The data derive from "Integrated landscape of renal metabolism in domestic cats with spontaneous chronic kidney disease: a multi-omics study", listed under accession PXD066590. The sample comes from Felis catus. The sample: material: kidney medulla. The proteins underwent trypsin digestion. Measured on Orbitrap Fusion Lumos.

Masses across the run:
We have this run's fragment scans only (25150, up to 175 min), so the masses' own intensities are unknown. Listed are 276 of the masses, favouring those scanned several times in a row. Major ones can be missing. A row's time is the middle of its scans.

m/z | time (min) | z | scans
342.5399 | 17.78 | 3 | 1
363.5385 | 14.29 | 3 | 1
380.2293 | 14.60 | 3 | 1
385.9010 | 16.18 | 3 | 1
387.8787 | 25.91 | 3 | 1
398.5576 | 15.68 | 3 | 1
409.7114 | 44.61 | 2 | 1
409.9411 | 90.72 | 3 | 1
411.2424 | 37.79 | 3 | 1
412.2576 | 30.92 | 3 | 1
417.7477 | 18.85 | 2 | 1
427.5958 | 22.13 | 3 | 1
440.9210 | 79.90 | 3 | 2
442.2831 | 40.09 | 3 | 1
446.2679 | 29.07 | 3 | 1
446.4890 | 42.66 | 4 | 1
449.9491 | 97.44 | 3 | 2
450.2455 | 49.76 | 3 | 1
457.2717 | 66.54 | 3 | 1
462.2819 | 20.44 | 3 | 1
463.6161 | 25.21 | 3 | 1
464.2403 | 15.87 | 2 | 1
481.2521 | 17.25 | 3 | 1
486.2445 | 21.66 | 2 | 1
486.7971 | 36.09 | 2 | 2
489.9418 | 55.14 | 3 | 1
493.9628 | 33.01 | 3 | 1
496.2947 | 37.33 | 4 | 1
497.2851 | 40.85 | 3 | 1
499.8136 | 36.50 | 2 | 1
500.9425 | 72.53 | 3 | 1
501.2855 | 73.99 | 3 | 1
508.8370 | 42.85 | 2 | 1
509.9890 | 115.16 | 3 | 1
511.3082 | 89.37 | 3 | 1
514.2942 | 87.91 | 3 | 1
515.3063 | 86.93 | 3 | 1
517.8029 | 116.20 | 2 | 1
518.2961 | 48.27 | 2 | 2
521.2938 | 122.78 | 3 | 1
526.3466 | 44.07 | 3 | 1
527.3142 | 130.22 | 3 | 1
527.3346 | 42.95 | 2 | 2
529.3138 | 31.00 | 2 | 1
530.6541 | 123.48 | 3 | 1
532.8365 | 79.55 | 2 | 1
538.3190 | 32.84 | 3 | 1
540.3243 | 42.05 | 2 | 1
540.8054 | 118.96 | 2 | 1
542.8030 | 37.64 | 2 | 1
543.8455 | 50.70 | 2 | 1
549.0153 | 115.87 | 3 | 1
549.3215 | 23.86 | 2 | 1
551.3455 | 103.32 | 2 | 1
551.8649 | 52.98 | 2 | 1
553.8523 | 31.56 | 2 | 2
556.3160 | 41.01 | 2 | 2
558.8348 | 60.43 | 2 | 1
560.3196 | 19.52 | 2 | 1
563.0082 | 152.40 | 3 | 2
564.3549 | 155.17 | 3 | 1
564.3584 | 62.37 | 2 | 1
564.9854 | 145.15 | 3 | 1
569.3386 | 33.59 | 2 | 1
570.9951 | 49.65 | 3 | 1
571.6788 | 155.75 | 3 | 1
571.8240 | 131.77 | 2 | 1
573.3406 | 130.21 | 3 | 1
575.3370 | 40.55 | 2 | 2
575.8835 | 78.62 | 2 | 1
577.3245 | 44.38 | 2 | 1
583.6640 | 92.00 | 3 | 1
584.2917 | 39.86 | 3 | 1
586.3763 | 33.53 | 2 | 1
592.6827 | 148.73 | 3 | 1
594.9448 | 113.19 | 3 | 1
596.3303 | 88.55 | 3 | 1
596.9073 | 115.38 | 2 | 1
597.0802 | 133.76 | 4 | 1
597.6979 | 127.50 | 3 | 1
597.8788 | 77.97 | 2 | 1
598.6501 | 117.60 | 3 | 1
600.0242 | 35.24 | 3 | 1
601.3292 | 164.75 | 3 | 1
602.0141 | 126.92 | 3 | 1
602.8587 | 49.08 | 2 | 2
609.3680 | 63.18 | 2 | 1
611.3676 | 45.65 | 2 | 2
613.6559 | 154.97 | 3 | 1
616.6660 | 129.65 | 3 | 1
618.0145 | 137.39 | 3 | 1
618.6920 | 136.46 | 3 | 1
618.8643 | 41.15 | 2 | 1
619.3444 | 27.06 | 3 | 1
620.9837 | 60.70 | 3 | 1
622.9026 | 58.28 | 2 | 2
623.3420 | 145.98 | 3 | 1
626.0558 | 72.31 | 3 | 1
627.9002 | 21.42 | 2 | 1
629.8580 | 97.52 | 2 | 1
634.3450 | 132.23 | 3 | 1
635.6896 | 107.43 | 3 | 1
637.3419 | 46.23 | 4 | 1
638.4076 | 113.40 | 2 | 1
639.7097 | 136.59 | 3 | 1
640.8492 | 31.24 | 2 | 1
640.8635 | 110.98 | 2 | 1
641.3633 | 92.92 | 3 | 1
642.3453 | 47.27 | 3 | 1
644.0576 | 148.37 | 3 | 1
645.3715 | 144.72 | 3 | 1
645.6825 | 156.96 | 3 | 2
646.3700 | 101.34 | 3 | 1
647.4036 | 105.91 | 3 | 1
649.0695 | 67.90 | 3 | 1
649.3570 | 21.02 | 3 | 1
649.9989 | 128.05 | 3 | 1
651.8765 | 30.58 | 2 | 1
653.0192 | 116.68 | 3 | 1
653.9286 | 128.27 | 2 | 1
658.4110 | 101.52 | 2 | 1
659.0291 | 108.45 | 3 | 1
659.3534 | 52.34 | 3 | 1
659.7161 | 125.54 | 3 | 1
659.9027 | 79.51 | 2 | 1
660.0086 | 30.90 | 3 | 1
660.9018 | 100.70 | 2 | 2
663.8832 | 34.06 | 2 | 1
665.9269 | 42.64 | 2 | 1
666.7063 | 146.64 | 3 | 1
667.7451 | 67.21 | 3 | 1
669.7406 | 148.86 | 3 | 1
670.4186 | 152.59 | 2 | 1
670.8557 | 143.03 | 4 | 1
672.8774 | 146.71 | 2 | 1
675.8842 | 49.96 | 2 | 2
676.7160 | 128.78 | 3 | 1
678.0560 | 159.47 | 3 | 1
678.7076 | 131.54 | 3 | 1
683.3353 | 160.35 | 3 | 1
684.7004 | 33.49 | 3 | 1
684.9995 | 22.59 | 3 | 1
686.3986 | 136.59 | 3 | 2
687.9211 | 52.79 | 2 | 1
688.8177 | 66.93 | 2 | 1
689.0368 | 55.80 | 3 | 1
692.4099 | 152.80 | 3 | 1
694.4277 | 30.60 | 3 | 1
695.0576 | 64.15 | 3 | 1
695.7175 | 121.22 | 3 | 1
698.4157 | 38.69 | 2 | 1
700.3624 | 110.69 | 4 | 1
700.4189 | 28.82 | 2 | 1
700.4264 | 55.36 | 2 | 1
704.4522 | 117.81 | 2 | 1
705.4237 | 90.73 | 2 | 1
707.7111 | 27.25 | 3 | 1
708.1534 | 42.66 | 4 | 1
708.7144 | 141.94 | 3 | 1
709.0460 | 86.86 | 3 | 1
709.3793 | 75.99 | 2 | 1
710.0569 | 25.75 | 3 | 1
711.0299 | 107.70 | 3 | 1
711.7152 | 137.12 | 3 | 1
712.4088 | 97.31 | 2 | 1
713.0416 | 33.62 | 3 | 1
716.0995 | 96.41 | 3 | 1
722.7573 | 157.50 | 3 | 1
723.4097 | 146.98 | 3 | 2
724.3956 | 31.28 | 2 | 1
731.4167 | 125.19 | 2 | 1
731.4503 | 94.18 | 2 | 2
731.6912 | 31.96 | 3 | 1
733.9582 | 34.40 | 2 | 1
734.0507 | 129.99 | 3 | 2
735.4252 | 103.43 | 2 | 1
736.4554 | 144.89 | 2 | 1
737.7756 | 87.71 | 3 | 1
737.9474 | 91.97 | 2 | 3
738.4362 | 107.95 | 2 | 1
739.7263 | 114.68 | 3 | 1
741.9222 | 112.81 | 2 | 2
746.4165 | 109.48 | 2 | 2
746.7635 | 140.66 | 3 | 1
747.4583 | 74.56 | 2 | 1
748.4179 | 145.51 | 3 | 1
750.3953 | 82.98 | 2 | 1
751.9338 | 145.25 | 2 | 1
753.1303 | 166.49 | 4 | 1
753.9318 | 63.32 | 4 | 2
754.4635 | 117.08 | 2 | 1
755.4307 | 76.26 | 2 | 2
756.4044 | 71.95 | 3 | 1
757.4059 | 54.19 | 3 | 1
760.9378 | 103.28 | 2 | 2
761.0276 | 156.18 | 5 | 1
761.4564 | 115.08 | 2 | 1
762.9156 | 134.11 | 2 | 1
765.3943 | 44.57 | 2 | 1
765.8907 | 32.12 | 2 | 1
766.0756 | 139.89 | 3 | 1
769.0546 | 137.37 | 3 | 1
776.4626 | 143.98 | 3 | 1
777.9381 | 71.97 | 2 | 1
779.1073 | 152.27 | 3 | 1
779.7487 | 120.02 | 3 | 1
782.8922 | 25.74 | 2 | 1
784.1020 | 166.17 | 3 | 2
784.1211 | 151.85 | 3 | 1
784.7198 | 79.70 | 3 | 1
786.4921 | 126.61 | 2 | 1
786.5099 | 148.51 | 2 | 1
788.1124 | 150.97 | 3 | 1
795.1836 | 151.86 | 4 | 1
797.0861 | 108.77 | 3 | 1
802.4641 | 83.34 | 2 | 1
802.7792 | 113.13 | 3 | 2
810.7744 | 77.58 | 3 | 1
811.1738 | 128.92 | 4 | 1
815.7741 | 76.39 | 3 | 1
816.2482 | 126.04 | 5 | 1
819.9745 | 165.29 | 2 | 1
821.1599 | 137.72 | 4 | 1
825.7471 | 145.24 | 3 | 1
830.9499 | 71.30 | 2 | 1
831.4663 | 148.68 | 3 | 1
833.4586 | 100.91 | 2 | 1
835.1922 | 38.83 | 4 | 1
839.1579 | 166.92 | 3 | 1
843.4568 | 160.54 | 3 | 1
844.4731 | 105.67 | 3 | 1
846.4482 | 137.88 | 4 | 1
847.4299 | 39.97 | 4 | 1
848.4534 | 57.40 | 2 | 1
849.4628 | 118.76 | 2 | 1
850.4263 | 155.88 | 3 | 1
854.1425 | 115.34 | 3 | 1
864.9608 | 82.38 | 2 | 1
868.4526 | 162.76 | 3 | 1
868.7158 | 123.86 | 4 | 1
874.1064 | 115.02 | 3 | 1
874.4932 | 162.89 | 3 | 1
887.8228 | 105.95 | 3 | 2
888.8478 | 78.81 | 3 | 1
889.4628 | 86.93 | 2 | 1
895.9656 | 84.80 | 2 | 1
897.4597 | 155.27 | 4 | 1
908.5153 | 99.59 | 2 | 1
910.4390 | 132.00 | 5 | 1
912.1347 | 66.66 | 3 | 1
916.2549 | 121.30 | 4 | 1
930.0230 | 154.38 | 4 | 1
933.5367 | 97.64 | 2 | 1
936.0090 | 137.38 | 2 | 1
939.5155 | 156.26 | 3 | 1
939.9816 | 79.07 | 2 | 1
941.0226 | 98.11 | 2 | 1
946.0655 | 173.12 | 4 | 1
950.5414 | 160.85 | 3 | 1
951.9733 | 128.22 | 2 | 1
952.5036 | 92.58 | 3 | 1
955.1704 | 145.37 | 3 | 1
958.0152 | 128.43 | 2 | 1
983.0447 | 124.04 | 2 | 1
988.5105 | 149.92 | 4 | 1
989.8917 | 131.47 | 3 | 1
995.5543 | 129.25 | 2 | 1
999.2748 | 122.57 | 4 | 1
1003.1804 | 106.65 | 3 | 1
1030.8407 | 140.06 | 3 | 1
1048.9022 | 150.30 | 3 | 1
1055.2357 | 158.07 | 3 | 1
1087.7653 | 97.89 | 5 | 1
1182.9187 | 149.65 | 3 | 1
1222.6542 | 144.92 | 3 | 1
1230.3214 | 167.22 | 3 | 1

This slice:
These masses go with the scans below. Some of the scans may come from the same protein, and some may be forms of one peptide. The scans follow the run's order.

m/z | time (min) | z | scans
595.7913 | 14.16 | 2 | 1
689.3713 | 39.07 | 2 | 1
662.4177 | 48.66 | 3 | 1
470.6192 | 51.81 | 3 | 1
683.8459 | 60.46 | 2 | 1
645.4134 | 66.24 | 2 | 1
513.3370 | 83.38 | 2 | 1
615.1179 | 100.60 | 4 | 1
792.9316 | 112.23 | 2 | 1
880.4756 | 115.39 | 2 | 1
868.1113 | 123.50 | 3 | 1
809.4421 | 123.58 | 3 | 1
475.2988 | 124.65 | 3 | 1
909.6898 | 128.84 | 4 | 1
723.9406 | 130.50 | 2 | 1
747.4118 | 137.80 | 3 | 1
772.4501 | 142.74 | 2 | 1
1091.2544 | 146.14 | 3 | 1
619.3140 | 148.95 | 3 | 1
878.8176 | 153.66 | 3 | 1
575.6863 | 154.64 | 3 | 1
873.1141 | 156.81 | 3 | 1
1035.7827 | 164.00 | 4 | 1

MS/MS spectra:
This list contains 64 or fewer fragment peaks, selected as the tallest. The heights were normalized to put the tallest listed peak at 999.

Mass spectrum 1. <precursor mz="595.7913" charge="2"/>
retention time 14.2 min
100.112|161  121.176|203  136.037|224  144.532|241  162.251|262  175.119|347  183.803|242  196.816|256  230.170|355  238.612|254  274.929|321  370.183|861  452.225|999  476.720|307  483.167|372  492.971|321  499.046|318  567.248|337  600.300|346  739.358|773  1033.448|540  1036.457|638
Likeliest peptide: [+229.1629]-GHAEDYNR
Posterior probability: 90%
Protein: Choline dehydrogenase (CHDH, A0ABI7ZAN6)
Fragment matches: y3 at 452.225; b5++ at 370.183; b5 at 739.358; tag ion at 230.170; y1 at 175.119; y4 at 567.248

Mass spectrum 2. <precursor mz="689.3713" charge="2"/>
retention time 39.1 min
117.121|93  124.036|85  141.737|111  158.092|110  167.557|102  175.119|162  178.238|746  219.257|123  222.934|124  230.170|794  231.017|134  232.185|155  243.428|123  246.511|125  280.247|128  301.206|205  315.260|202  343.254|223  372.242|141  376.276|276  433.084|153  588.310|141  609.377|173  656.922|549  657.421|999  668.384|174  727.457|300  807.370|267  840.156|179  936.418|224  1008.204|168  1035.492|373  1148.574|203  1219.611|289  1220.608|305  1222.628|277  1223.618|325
Likeliest peptide: [+229.1629]-LVEGVTAC[+57.0215]SGR
Posterior probability: 99%
Protein: SRCR domain-containing protein (CD163, A0ABI7XY34)
Fragment matches: tag ion at 230.170; y10 at 1035.492; b5 at 727.457; y8 at 807.370; y9 at 936.418; b1 at 343.254; a1 at 315.260; y1 at 175.119; y1-NH3 at 158.092

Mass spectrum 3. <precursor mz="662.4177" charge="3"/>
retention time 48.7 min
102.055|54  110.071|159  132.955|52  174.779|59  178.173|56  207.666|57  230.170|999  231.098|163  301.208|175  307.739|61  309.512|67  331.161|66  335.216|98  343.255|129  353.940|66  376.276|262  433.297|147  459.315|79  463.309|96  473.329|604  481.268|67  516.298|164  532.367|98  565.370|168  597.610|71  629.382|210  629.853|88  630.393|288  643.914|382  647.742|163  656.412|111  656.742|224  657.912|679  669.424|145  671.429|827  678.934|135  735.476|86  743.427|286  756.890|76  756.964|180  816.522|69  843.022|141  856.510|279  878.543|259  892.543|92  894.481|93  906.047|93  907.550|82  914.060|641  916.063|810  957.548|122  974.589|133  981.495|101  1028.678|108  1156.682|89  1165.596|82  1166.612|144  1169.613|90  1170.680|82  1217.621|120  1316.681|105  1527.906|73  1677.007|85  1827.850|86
Likeliest peptide: [+229.1629]-ASQLNITK[+229.1629]PTPK[+229.1629]
Posterior probability: 99%
Protein: Solute carrier family 12 member 1 (SLC12A1, A0ABI7XXG8)
Fragment matches: tag ion at 230.170; y4 at 671.429; b8++ at 657.912; y2 at 473.329; b5 at 743.427; b6 at 856.510; y1 at 376.276; p-NH3+++ at 656.742; b4 at 629.382; b10++ at 756.964; b1 at 301.208; y6++ at 565.370; b3 at 516.298; y11++ at 843.022; y8++ at 678.934; b7 at 957.548; p-H2O+++ at 656.412; y5 at 1028.678; y9++ at 735.476; int TK[+229.1629] at 459.315

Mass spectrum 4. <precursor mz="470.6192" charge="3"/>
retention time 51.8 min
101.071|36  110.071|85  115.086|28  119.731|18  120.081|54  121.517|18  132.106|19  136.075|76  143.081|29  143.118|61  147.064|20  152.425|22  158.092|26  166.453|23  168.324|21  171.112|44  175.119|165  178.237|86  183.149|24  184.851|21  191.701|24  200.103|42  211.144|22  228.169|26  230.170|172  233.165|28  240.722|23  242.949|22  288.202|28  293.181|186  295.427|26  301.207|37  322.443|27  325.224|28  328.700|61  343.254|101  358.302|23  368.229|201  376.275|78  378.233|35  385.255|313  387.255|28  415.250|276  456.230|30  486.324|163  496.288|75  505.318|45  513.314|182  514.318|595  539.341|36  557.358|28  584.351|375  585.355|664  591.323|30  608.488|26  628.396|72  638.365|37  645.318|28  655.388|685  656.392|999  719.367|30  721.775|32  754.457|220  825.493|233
Likeliest peptide: [+229.1629]-ANVAAVAAQPLR
Posterior probability: 99%
Protein: Apolipoprotein E (NOP53, A0ABI7Y5R7)
Fragment matches: b5 at 656.392; y6 at 655.388; b4 at 585.355; b3 at 514.318; y5 at 584.351; y3 at 385.255; b2 at 415.250; y8 at 825.493; y7 at 754.457; y3-NH3 at 368.229; y4 at 513.314; tag ion at 230.170; y1 at 175.119; a3 at 486.324; y4-NH3 at 496.288; a5 at 628.396; int VA-CO at 143.118; int VA at 171.112; int AQ at 200.103; y6-NH3 at 638.365; b1 at 301.207; Imm-Q at 101.071; int AA at 143.081; a4 at 557.358; int AA-CO at 115.086; a2 at 387.255; y2 at 288.202; y1-NH3 at 158.092; int PL-CO at 183.149; int PL at 211.144

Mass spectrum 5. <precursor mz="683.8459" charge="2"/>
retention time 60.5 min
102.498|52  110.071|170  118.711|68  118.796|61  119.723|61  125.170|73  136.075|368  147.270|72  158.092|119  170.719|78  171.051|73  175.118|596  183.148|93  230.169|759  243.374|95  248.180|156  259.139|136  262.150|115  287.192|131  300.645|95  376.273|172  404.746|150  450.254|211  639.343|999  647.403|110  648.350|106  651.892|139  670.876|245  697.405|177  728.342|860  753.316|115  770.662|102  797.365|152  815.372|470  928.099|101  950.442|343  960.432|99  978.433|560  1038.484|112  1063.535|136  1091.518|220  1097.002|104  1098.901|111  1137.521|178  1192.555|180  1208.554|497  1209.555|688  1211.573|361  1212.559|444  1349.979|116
Likeliest peptide: [+229.1629]-GYYDSYLTR
Posterior probability: 99%
Protein: 5-formyltetrahydrofolate cyclo-ligase (SNRNP70, A0ABI7ZH22)
Fragment matches: y5 at 639.343; b4 at 728.342; tag ion at 230.169; y1 at 175.118; b6 at 978.433; b5 at 815.372; Imm-Y at 136.075; a6 at 950.442; b7 at 1091.518; b2 at 450.254; b8 at 1192.555; b5-H2O at 797.365; y2-NH3 at 259.139; b1 at 287.192; y1-NH3 at 158.092; b6-H2O at 960.432

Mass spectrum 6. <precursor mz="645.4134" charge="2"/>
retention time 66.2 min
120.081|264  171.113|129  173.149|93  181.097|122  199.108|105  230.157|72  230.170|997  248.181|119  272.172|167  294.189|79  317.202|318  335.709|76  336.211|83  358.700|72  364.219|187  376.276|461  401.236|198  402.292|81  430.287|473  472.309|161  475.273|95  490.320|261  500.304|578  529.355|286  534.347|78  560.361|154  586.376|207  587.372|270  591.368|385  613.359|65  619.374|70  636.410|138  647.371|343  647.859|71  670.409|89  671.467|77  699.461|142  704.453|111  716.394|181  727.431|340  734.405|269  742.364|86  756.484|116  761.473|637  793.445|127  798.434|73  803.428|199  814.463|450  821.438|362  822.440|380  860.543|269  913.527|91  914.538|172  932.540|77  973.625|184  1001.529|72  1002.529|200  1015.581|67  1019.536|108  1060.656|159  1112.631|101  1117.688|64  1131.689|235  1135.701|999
Likeliest peptide: [+229.1629]-SLVGLGGTK[+229.1629]
Posterior probability: 99%
Protein: Keratin, type II cytoskeletal 2 epidermal (KRT2, P35908, Homo sapiens) (or a close relative), a common contaminant
Fragment matches: tag ion at 230.170; y6 at 761.473; b2 at 430.287; y1 at 376.276; y4 at 591.368; b1 at 317.202; b3 at 529.355; y7 at 860.543; b4 at 586.376; y8 at 973.625; b5 at 699.461; p-H2O++ at 636.410; b6 at 756.484; y5 at 704.453; a2 at 402.292; y3 at 534.347; a5 at 671.467

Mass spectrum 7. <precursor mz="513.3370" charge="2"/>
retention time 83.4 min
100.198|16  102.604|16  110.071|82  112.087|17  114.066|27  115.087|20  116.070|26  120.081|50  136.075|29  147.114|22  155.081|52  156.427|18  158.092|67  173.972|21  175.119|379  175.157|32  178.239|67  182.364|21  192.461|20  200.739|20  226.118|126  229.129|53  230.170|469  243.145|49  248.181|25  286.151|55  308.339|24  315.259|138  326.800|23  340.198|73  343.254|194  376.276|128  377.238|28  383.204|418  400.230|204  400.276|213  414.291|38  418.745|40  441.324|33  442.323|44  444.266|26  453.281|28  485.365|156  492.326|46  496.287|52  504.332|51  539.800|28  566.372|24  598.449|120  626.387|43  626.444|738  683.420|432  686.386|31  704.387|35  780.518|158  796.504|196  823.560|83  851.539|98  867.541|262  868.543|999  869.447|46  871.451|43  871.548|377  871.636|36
Likeliest peptide: [+229.1629]-LGLLPGAR
Posterior probability: 90%
Protein: Peroxisomal bifunctional enzyme (EHHADH, A0ABI8A615)
Fragment matches: b4 at 626.444; tag ion at 230.170; y7 at 683.420; y4-NH3 at 383.204; y1 at 175.119; b2 at 400.276; y4 at 400.230; b1 at 343.254; b6 at 780.518; a3 at 485.365; a1 at 315.259; int PGA at 226.118; a4 at 598.449; y1-NH3 at 158.092; y3-NH3 at 286.151; y2-NH3 at 229.129; int PG at 155.081; y5-NH3 at 496.287; p-H2O++ at 504.332; Imm-R-NH3 at 112.087

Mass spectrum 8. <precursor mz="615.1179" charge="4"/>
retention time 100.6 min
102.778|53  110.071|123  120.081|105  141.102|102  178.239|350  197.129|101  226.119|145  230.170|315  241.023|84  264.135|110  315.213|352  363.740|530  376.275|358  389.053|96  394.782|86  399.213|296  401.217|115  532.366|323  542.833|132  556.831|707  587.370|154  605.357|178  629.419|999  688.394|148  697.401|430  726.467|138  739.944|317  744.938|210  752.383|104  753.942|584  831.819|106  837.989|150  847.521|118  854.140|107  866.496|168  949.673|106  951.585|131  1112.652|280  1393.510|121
Likeliest peptide: [+229.1629]-MEK[+229.1629]PPAPPSLPAGPPGVK[+229.1629]
Posterior probability: 99%
Protein: Matrin-type domain-containing protein (SF3A2, A0ABI8AS73)
Fragment matches: y4 at 629.419; b6++ at 556.831; b10++ at 753.942; y5++ at 363.740; b9++ at 697.401; y1 at 376.275; y4++ at 315.213; y3 at 532.366; tag ion at 230.170; b6 at 1112.652; b10-H2O++ at 744.938; b7++ at 605.357; b13++ at 866.496; b12++ at 837.989; b9-H2O++ at 688.394; int PAG at 226.119; y5 at 726.467; y8 at 951.585

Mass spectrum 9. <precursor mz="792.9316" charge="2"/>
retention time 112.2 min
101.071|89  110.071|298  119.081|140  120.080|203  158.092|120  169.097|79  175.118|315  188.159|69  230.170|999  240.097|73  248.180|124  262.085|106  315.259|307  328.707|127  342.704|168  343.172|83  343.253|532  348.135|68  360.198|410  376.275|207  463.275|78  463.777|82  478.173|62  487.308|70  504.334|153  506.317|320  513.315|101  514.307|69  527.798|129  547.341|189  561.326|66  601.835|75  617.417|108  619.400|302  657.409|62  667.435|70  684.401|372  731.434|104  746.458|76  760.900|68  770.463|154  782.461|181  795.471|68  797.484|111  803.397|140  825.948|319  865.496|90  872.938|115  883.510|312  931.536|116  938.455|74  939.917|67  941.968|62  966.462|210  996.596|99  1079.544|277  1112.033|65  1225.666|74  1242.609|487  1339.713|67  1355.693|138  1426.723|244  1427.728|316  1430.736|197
Likeliest peptide: [+229.1629]-IYLYTLNDNAR
Posterior probability: 99%
Protein: Fibronectin (FN1, A0ABI7ZUC0)
Fragment matches: tag ion at 230.170; b1 at 343.253; y10 at 1242.609; y3 at 360.198; b2 at 506.317; y1 at 175.118; b5 at 883.510; a1 at 315.259; b3 at 619.400; y9 at 1079.544; y8 at 966.462; b4 at 782.461; y7 at 803.397; y1-NH3 at 158.092; b6 at 996.596; b5-H2O at 865.496; y3-NH3 at 343.172; b8 at 1225.666; b9 at 1339.713

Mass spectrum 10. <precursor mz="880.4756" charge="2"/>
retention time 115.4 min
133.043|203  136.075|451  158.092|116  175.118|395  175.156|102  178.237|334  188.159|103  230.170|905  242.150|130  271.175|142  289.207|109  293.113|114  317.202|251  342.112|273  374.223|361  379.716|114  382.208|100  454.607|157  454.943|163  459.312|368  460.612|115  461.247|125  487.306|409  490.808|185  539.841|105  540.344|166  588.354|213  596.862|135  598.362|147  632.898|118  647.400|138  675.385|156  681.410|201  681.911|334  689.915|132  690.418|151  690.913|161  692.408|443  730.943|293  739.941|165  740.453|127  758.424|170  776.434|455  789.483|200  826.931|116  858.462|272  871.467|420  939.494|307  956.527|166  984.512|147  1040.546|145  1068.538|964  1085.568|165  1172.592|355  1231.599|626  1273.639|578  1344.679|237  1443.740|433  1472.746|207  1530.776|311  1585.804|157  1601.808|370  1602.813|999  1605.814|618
Likeliest peptide: [+229.1629]-SGITSTYEYLQLR
Posterior probability: 99%
Protein: Solute carrier family 5 member 12 (SLC5A12, A0ABI7XJU8)
Fragment matches: b8 at 1068.538; tag ion at 230.170; b9 at 1231.599; y10 at 1273.639; b6 at 776.434; Imm-Y at 136.075; y5 at 692.408; y12 at 1443.740; p-H2O++ at 871.467; b3 at 487.306; y1 at 175.118; a3 at 459.312; b2 at 374.223; y9 at 1172.592; b7 at 939.494; b1 at 317.202; b10 at 1344.679; b4 at 588.354; b11 at 1472.746; b6-H2O at 758.424; y8 at 1085.568; b5 at 675.385; y7 at 984.512; a8 at 1040.546; y2-NH3 at 271.175; int LQ at 242.150; y1-NH3 at 158.092; int YE at 293.113; a1 at 289.207

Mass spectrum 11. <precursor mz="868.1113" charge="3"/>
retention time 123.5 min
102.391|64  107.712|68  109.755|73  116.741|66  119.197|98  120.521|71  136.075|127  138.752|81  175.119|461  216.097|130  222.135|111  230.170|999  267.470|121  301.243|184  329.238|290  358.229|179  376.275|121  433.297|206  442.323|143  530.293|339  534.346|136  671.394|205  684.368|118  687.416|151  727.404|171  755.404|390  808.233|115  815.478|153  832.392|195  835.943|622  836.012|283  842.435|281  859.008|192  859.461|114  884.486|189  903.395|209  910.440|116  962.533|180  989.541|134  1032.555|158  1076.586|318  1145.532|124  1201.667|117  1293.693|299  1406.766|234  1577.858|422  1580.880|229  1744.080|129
Likeliest peptide: [+229.1629]-WNPGASPSNTGEVNFQSGIIAAR
Posterior probability: 90%
Protein: Glycogen debranching enzyme (AGL, A0ABI7YP35)
Fragment matches: tag ion at 230.170; y1 at 175.119; b5 at 755.404; b2 at 530.293; y10 at 1076.586; b6 at 842.435; y9 at 962.533; a5 at 727.404; y8 at 815.478; y7 at 687.416; int GAS at 216.097; b4 at 684.368

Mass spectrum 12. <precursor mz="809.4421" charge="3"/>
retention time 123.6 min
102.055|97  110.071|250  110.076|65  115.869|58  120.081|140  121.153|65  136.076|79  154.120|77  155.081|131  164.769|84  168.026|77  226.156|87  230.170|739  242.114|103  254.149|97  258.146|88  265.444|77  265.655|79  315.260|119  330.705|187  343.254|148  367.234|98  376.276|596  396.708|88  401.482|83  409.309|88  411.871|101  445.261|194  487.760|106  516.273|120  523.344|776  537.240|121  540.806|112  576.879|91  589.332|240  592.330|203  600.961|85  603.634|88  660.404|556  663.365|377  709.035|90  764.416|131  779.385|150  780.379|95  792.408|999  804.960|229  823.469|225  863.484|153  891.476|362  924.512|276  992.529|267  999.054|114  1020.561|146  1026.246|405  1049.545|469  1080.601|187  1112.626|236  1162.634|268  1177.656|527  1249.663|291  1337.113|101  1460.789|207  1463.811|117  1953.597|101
Likeliest peptide: [+229.1629]-NTFAEVTGLSPGVTYHFK[+229.1629]
Posterior probability: 99%
Protein: Fibronectin (FN1, A0ABI7ZUC0)
Fragment matches: b5 at 792.408; y2 at 523.344; tag ion at 230.170; y1 at 376.276; y3 at 660.404; y8 at 1177.656; b8 at 1049.545; b4 at 663.365; b6 at 891.476; b10 at 1249.663; y5 at 924.512; b9 at 1162.634; b7 at 992.529; Imm-H at 110.071; y8++ at 589.332; y4 at 823.469; b3 at 592.330; b2 at 445.261; y7 at 1080.601; y3++ at 330.705; a6 at 863.484; Imm-F at 120.081; int PG at 155.081; a5 at 764.416; y7++ at 540.806; int SPG at 242.114; Imm-E at 102.055; int PGV at 254.149; int VTG at 258.146; Imm-Y at 136.076

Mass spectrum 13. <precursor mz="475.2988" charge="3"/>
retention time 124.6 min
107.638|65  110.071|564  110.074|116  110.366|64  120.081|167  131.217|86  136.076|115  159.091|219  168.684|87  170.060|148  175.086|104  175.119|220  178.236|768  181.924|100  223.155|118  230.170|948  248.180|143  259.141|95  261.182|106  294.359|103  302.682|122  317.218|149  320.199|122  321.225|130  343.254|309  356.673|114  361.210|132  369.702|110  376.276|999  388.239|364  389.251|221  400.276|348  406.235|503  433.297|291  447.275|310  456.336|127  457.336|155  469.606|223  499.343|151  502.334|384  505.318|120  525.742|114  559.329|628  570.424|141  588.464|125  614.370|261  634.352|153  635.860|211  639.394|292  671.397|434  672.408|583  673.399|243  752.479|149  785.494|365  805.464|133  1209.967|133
Likeliest peptide: [+229.1629]-SLEILHILTR
Posterior probability: 99%
Protein: Caspase 7 (CASP7, A0ABI7W2H1)
Fragment matches: tag ion at 230.170; b3 at 559.329; b4 at 672.408; Imm-H at 110.071; y4 at 502.334; b5 at 785.494; y5 at 639.394; y3 at 389.251; y1 at 175.119; y6 at 752.479; y5++ at 320.199; y2-NH3 at 259.141

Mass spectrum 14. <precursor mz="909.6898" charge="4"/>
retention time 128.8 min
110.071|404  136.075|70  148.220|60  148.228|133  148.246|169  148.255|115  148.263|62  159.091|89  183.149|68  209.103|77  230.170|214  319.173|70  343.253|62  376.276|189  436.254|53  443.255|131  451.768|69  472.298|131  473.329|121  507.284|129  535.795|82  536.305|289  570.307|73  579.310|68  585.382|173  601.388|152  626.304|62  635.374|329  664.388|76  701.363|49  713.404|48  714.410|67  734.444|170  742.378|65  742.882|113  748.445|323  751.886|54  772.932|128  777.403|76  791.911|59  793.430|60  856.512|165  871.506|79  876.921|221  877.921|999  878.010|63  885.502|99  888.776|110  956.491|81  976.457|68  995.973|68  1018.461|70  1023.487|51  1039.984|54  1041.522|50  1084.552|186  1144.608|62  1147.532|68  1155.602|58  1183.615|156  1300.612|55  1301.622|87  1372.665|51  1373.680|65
Likeliest peptide: [+229.1629]-IEIYHQGSWGTVC[+57.0215]DDSWDLSDAHVVC[+57.0215]K[+229.1629]
Posterior probability: 99%
Protein: SRCR domain-containing protein (CD163, A0ABI7XY34)
Fragment matches: Imm-H at 110.071; y3 at 635.374; b4 at 748.445; y2 at 536.305; tag ion at 230.170; y1 at 376.276; b3 at 585.382; y4 at 734.444; b5++ at 443.255; b2 at 472.298; b6++ at 507.284; b11-H2O++ iso1 at 742.882; b5 at 885.502; Imm-W at 159.091; b7++ at 535.795; y5 at 871.506; int AH at 209.103; b8-H2O++ at 570.307; y15++ at 1018.461; Imm-Y at 136.075; b8++ at 579.310; b11-H2O++ at 742.378; y8 at 1144.608; b1 at 343.253; b12-H2O++ at 791.911; y5++ at 436.254

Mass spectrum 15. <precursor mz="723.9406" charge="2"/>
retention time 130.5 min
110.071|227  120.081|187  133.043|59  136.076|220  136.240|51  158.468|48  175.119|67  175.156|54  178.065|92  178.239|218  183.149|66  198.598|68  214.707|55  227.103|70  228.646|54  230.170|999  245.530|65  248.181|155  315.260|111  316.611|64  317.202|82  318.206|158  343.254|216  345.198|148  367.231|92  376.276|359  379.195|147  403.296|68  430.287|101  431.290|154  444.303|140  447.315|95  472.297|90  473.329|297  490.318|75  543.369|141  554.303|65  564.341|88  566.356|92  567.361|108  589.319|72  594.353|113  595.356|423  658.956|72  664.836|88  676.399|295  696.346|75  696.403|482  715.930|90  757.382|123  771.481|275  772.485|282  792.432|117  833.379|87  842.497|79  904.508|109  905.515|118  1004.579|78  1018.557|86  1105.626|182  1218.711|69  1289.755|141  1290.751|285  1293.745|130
Likeliest peptide: [+229.1629]-LTVLDWNK[+229.1629]
Posterior probability: 98%
Protein: N-acetyltransferase domain-containing protein (SAT2, A0ABI8A9H5)
Fragment matches: tag ion at 230.170; y1 at 376.276; y3 at 676.399; b5 at 771.481; b1 at 343.254; b3 at 543.369; b2 at 444.303; y5 iso1 at 905.515; a1 at 315.260; y5 at 904.508; y2 at 490.318

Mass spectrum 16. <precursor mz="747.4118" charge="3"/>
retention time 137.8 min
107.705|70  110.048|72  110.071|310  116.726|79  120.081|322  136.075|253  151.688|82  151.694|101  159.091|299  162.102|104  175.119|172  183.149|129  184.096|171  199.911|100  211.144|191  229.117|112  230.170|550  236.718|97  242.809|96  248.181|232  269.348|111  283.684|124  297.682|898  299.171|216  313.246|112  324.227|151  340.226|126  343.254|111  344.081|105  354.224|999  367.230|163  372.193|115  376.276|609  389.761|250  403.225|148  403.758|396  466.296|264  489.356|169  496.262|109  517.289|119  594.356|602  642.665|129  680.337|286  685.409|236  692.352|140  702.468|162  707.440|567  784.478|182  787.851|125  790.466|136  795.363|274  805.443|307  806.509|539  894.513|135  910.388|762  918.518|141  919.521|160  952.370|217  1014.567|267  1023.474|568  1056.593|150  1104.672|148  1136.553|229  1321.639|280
Likeliest peptide: [+229.1629]-HVQLVLGQLIDDNYLDR
Posterior probability: 99%
Protein: E3 UFM1-protein ligase 1 (UFL1, A0ABI7WWA1)
Fragment matches: b4++ at 354.224; b3++ at 297.682; y7 at 910.388; b3 at 594.356; y8 at 1023.474; b4 at 707.440; tag ion at 230.170; b5 at 806.509; b5++ at 403.758; Imm-H at 110.071; y5 at 680.337; y11 at 1321.639; y6 at 795.363; b2 at 466.296; Imm-Y at 136.075; y9 at 1136.553; int LGQ at 299.171; y1 at 175.119; b1 at 367.230; y3 at 403.225; b8 at 1104.672; int ID at 229.117

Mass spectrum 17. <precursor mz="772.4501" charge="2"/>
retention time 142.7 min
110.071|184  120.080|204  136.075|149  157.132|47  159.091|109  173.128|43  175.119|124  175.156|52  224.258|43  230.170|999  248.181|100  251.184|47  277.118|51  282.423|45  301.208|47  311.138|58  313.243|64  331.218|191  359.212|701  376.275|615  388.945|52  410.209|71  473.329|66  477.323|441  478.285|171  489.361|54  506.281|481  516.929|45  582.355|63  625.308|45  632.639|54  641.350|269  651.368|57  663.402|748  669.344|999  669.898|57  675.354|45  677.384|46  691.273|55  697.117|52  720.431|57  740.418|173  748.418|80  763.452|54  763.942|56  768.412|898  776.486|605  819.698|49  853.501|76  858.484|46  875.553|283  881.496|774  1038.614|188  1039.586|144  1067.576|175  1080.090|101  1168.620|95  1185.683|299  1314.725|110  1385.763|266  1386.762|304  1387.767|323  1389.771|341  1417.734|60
Likeliest peptide: [+229.1629]-EFYVLWTK[+229.1629]
Posterior probability: 99%
Protein: Calpain-2 catalytic subunit (CAPN2, A0ABI7WJN4)
Fragment matches: tag ion at 230.170; b3 at 669.344; b4 at 768.412; b5 at 881.496; y3 at 663.402; b1 at 359.212; y1 at 376.275; y4 at 776.486; b2 at 506.281; y2 at 477.323; y7 at 1185.683; y5 at 875.553; a3 at 641.350; Imm-F at 120.080; a1 at 331.218; y6 at 1038.614; b6 at 1067.576; a4 at 740.418; a2 at 478.285; Imm-Y at 136.075; a6 at 1039.586; Imm-W at 159.091; b7 at 1168.620; a5 at 853.501; int FYV at 410.209; int FY at 311.138; p-NH3++ at 763.942

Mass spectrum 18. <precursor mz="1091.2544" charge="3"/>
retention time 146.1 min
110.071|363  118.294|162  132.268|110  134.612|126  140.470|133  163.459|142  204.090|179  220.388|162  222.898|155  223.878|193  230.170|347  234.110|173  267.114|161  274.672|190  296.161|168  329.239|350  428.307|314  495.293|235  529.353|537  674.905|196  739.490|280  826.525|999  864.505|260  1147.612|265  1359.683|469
Likeliest peptide: [+229.1629]-VVTPLSPPTNLHLEANPDTGVLTVSWER
Posterior probability: 90%
Protein: Fibronectin (FN1, A0ABI7ZUC0)
Fragment matches: b6 at 826.525; b3 at 529.353; y12 at 1359.683; Imm-H at 110.071; b1 at 329.239; tag ion at 230.170; b2 at 428.307; b5 at 739.490; y10 at 1147.612; b14++ at 864.505; int PPT at 296.161

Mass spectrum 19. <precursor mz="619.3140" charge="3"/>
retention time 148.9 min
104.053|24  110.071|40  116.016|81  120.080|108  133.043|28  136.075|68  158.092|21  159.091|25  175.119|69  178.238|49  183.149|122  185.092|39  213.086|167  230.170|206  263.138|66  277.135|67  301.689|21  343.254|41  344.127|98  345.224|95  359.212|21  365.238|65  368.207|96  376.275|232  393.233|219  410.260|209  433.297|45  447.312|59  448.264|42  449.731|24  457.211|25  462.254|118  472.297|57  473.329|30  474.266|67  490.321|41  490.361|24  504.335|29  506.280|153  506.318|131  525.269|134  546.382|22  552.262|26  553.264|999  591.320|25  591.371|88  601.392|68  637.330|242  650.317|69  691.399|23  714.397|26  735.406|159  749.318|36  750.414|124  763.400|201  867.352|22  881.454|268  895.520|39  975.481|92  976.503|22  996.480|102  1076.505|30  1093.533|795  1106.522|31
Likeliest peptide: [+229.1629]-YC[+57.0215]PIPDMLYELGR
Posterior probability: 99%
Protein: Peroxisomal bifunctional enzyme (EHHADH, A0ABI8A615)
Fragment matches: b2 at 553.264; y9 at 1093.533; y7 at 881.454; y5 at 637.330; b1 at 393.233; tag ion at 230.170; b4 at 763.400; int PD at 213.086; a4 at 735.406; a2 at 525.269; y6 at 750.414; y8 at 996.480; int PDM at 344.127; y3 at 345.224; b6 at 975.481; y1 at 175.119; b3 at 650.317; Imm-Y at 136.075; y4 at 474.266; a1 at 365.238; int PD-CO at 185.092; int PDMLYE at 749.318; b7 at 1106.522; y9-NH3 at 1076.505; Imm-C(cam) at 133.043; int IPDM at 457.211; Imm-M at 104.053; y1-NH3 at 158.092

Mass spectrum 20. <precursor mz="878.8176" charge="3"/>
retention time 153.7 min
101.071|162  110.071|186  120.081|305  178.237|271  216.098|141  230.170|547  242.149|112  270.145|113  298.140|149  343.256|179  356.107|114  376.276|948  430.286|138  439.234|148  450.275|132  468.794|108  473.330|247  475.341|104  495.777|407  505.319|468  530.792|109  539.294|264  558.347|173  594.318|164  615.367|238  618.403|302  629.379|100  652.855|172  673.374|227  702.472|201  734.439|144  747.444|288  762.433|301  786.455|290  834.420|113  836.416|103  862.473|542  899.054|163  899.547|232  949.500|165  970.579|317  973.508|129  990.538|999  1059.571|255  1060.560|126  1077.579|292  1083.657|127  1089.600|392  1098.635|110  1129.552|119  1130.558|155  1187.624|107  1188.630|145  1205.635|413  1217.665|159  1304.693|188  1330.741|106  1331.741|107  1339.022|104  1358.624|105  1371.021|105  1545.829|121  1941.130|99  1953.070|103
Likeliest peptide: [+229.1629]-ISQGFDISQVLQVQDELEK[+229.1629]
Posterior probability: 99%
Protein: Solute carrier family 12 member 1 (SLC12A1, A0ABI7XXG8)
Fragment matches: b7 at 990.538; y1 at 376.276; tag ion at 230.170; y5 at 862.473; y2 at 505.319; b9 at 1205.635; y7 at 1089.600; Imm-F at 120.081; y3 at 618.403; b5 at 762.433; b8 at 1077.579; y4 at 747.444; b8-H2O at 1059.571; b4 at 615.367; b10 at 1304.693; b1 at 343.256; b3 at 558.347; Imm-Q at 101.071; y8 at 1217.665; b9-H2O iso1 at 1188.630; a5 at 734.439; int SQ at 216.098; b2 at 430.286; b8-NH3 at 1060.560; int LQ at 242.149; y9 iso1 at 1331.741; b9-H2O at 1187.624; y9 at 1330.741

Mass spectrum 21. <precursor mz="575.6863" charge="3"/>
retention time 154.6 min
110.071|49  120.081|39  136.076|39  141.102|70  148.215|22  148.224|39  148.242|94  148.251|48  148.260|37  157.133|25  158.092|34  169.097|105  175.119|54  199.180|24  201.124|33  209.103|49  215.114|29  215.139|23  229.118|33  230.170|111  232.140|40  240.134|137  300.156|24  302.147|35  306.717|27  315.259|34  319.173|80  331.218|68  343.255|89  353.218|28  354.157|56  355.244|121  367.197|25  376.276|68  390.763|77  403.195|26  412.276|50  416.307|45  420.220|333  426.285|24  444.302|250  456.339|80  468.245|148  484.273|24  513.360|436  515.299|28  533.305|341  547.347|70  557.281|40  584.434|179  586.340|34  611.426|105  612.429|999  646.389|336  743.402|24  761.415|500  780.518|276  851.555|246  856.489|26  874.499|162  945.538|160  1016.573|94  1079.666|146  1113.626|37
Likeliest peptide: [+229.1629]-LIGVPAALDLITSGR
Posterior probability: 99%
Protein: Peroxisomal bifunctional enzyme (EHHADH, A0ABI8A615)
Fragment matches: b4 at 612.429; y7 at 761.415; b3 at 513.360; y5 at 533.305; y6 at 646.389; y4 at 420.220; b6 at 780.518; b7 at 851.555; a4 at 584.434; y8 at 874.499; y9 at 945.538; int PAALD at 468.245; b9 at 1079.666; int PAA at 240.134; tag ion at 230.170; int PA at 169.097; y10 at 1016.573; b1 at 343.255; b2 at 456.339; y3 at 319.173; int PA-CO at 141.102; y1 at 175.119; y2 at 232.140; y11 at 1113.626; y3-NH3 at 302.147; a1 at 315.259; y1-NH3 at 158.092; int LD at 229.118; int LD-CO at 201.124; y2-NH3 at 215.114; int PAAL at 353.218; y5-H2O at 515.299; y8-H2O at 856.489; y4-NH3 at 403.195; int ALD at 300.156; y7-H2O at 743.402; int IT at 215.139

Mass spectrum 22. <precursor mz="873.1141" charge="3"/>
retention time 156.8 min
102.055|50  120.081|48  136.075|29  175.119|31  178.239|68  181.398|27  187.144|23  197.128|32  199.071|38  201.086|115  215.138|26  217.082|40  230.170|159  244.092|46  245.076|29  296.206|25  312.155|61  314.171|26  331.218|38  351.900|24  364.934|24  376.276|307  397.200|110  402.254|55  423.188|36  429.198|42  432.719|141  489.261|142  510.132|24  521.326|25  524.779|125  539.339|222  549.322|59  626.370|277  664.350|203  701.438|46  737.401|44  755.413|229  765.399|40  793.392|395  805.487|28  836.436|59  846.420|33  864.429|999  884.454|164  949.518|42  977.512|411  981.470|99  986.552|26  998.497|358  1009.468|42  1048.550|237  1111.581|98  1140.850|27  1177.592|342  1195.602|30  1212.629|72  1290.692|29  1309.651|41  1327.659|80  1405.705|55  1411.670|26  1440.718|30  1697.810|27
Likeliest peptide: [+229.1629]-TAFDEAIAELDTLNEESYK[+229.1629]
Posterior probability: 99%
Protein: 14-3-3 domain-containing protein (YWHAB, A0ABI7YDN1)
Fragment matches: b6 at 864.429; b7 at 977.512; b5 at 793.392; y6 at 998.497; b9 at 1177.592; y1 at 376.276; y3 at 626.370; b8 at 1048.550; y4 at 755.413; y2 at 539.339; b4 at 664.350; y5 at 884.454; tag ion at 230.170; int EA at 201.086; y6-NH3 at 981.470; y7 at 1111.581; y9 at 1327.659; y8 at 1212.629; a6 at 836.436; b3 at 549.322; b2 at 402.254; b11 at 1405.705; Imm-E at 102.055; Imm-F at 120.081; int NE at 244.092; y4-H2O at 737.401; a7 at 949.518; int DEAI at 429.198; y9-H2O at 1309.651; a5 at 765.399; int DT at 217.082; int DT-H2O at 199.071; b1 at 331.218; b6-H2O at 846.420; int TL-H2O at 197.128; y8-NH3 at 1195.602; int DE at 245.076; Imm-Y at 136.075; int TL at 215.138; int EAI at 314.171; a3 at 521.326; int TL-CO at 187.144

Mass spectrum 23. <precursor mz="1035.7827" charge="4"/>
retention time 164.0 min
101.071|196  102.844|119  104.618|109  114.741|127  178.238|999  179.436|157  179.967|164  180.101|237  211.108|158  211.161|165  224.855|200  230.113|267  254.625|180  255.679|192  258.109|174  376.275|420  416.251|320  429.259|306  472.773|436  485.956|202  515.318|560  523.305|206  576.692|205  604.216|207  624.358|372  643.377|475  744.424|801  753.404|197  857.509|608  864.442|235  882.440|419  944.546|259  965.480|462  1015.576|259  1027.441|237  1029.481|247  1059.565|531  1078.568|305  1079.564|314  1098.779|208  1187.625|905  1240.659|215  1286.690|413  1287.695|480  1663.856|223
Likeliest peptide: [+229.1629]-WVQTLSDQVQEEVLNTQVTQELTVLM[+15.9949]EETM[+15.9949]K[+229.1629]
Posterior probability: 99%
Protein: a variant or close relative of Apolipoprotein E (NOP53, A0ABI7Y5R7)
Fragment matches: b8 at 1187.625; b4 at 744.424; b5 at 857.509; b2 at 515.318; b7 at 1059.565; b9 iso1 at 1287.695; b3 at 643.377; y6-CH4SO at 965.480; y1 at 376.275; y5 at 882.440; b9 at 1286.690; y3 at 624.358; b1 at 416.251; y7-CH4SO iso1 at 1079.564; y7-CH4SO at 1078.568; int QT at 230.113; b6 at 944.546; y6 at 1029.481; y5-H2O at 864.442; y2 at 523.305; y4 at 753.404; Imm-Q at 101.071; int QE at 258.109

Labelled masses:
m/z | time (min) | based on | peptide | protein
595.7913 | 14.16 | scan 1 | [+229.1629]-GHAEDYNR | CHDH
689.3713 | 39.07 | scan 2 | [+229.1629]-LVEGVTAC[+57.0215]SGR | CD163
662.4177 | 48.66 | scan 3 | [+229.1629]-ASQLNITK[+229.1629]PTPK[+229.1629] | SLC12A1
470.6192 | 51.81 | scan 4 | [+229.1629]-ANVAAVAAQPLR | NOP53
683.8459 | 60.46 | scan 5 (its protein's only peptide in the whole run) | [+229.1629]-GYYDSYLTR | SNRNP70 (rests on one peptide)
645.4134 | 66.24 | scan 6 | [+229.1629]-SLVGLGGTK[+229.1629] | KRT2 of Homo sapiens (or a close relative), a contaminant
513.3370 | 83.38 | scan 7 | [+229.1629]-LGLLPGAR | EHHADH
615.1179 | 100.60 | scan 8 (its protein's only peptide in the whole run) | [+229.1629]-MEK[+229.1629]PPAPPSLPAGPPGVK[+229.1629] | SF3A2 (rests on one peptide)
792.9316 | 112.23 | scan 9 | [+229.1629]-IYLYTLNDNAR | FN1
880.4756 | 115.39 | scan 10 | [+229.1629]-SGITSTYEYLQLR | SLC5A12
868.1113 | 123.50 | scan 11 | [+229.1629]-WNPGASPSNTGEVNFQSGIIAAR | AGL
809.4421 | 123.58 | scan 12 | [+229.1629]-NTFAEVTGLSPGVTYHFK[+229.1629] | FN1
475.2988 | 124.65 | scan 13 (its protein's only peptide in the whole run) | [+229.1629]-SLEILHILTR | CASP7 (rests on one peptide)
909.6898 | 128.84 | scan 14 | [+229.1629]-IEIYHQGSWGTVC[+57.0215]DDSWDLSDAHVVC[+57.0215]K[+229.1629] | CD163
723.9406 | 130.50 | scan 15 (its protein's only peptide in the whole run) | [+229.1629]-LTVLDWNK[+229.1629] | SAT2 (rests on one peptide)
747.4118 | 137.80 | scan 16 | [+229.1629]-HVQLVLGQLIDDNYLDR | UFL1
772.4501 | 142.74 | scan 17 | [+229.1629]-EFYVLWTK[+229.1629] | CAPN2
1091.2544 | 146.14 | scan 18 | [+229.1629]-VVTPLSPPTNLHLEANPDTGVLTVSWER | FN1
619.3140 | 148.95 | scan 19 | [+229.1629]-YC[+57.0215]PIPDMLYELGR | EHHADH
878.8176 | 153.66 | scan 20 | [+229.1629]-ISQGFDISQVLQVQDELEK[+229.1629] | SLC12A1
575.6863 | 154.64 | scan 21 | [+229.1629]-LIGVPAALDLITSGR | EHHADH
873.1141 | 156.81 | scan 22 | [+229.1629]-TAFDEAIAELDTLNEESYK[+229.1629] | YWHAB
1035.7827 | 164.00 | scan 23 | [+229.1629]-WVQTLSDQVQEEVLNTQVTQELTVLM[+15.9949]EETM[+15.9949]K[+229.1629] | a variant or close relative of NOP53

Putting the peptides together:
- Scans 2 and 14: 2 peptides of SRCR domain-containing protein (CD163, A0ABI7XY34). These scans cover residues 296-306 and 760-786 of its 1161 residues.
- Scans 3 and 20: 2 peptides of Solute carrier family 12 member 1 (SLC12A1, A0ABI7XXG8). These scans cover residues 848-866 and 897-908 of its 1132 residues.
- Scans 4 and 23: 2 peptides of Apolipoprotein E (NOP53, A0ABI7Y5R7) or of its close relatives.
- Scans 7, 19 and 21: 3 peptides of Peroxisomal bifunctional enzyme (EHHADH, A0ABI8A615). These scans cover residues 210-217, 225-239 and 641-653 of its 806 residues.
- Scans 9, 12 and 18: 3 peptides of Fibronectin (FN1, A0ABI7ZUC0). These scans cover residues 959-976, 1170-1197 and 1972-1982 of its 2475 residues.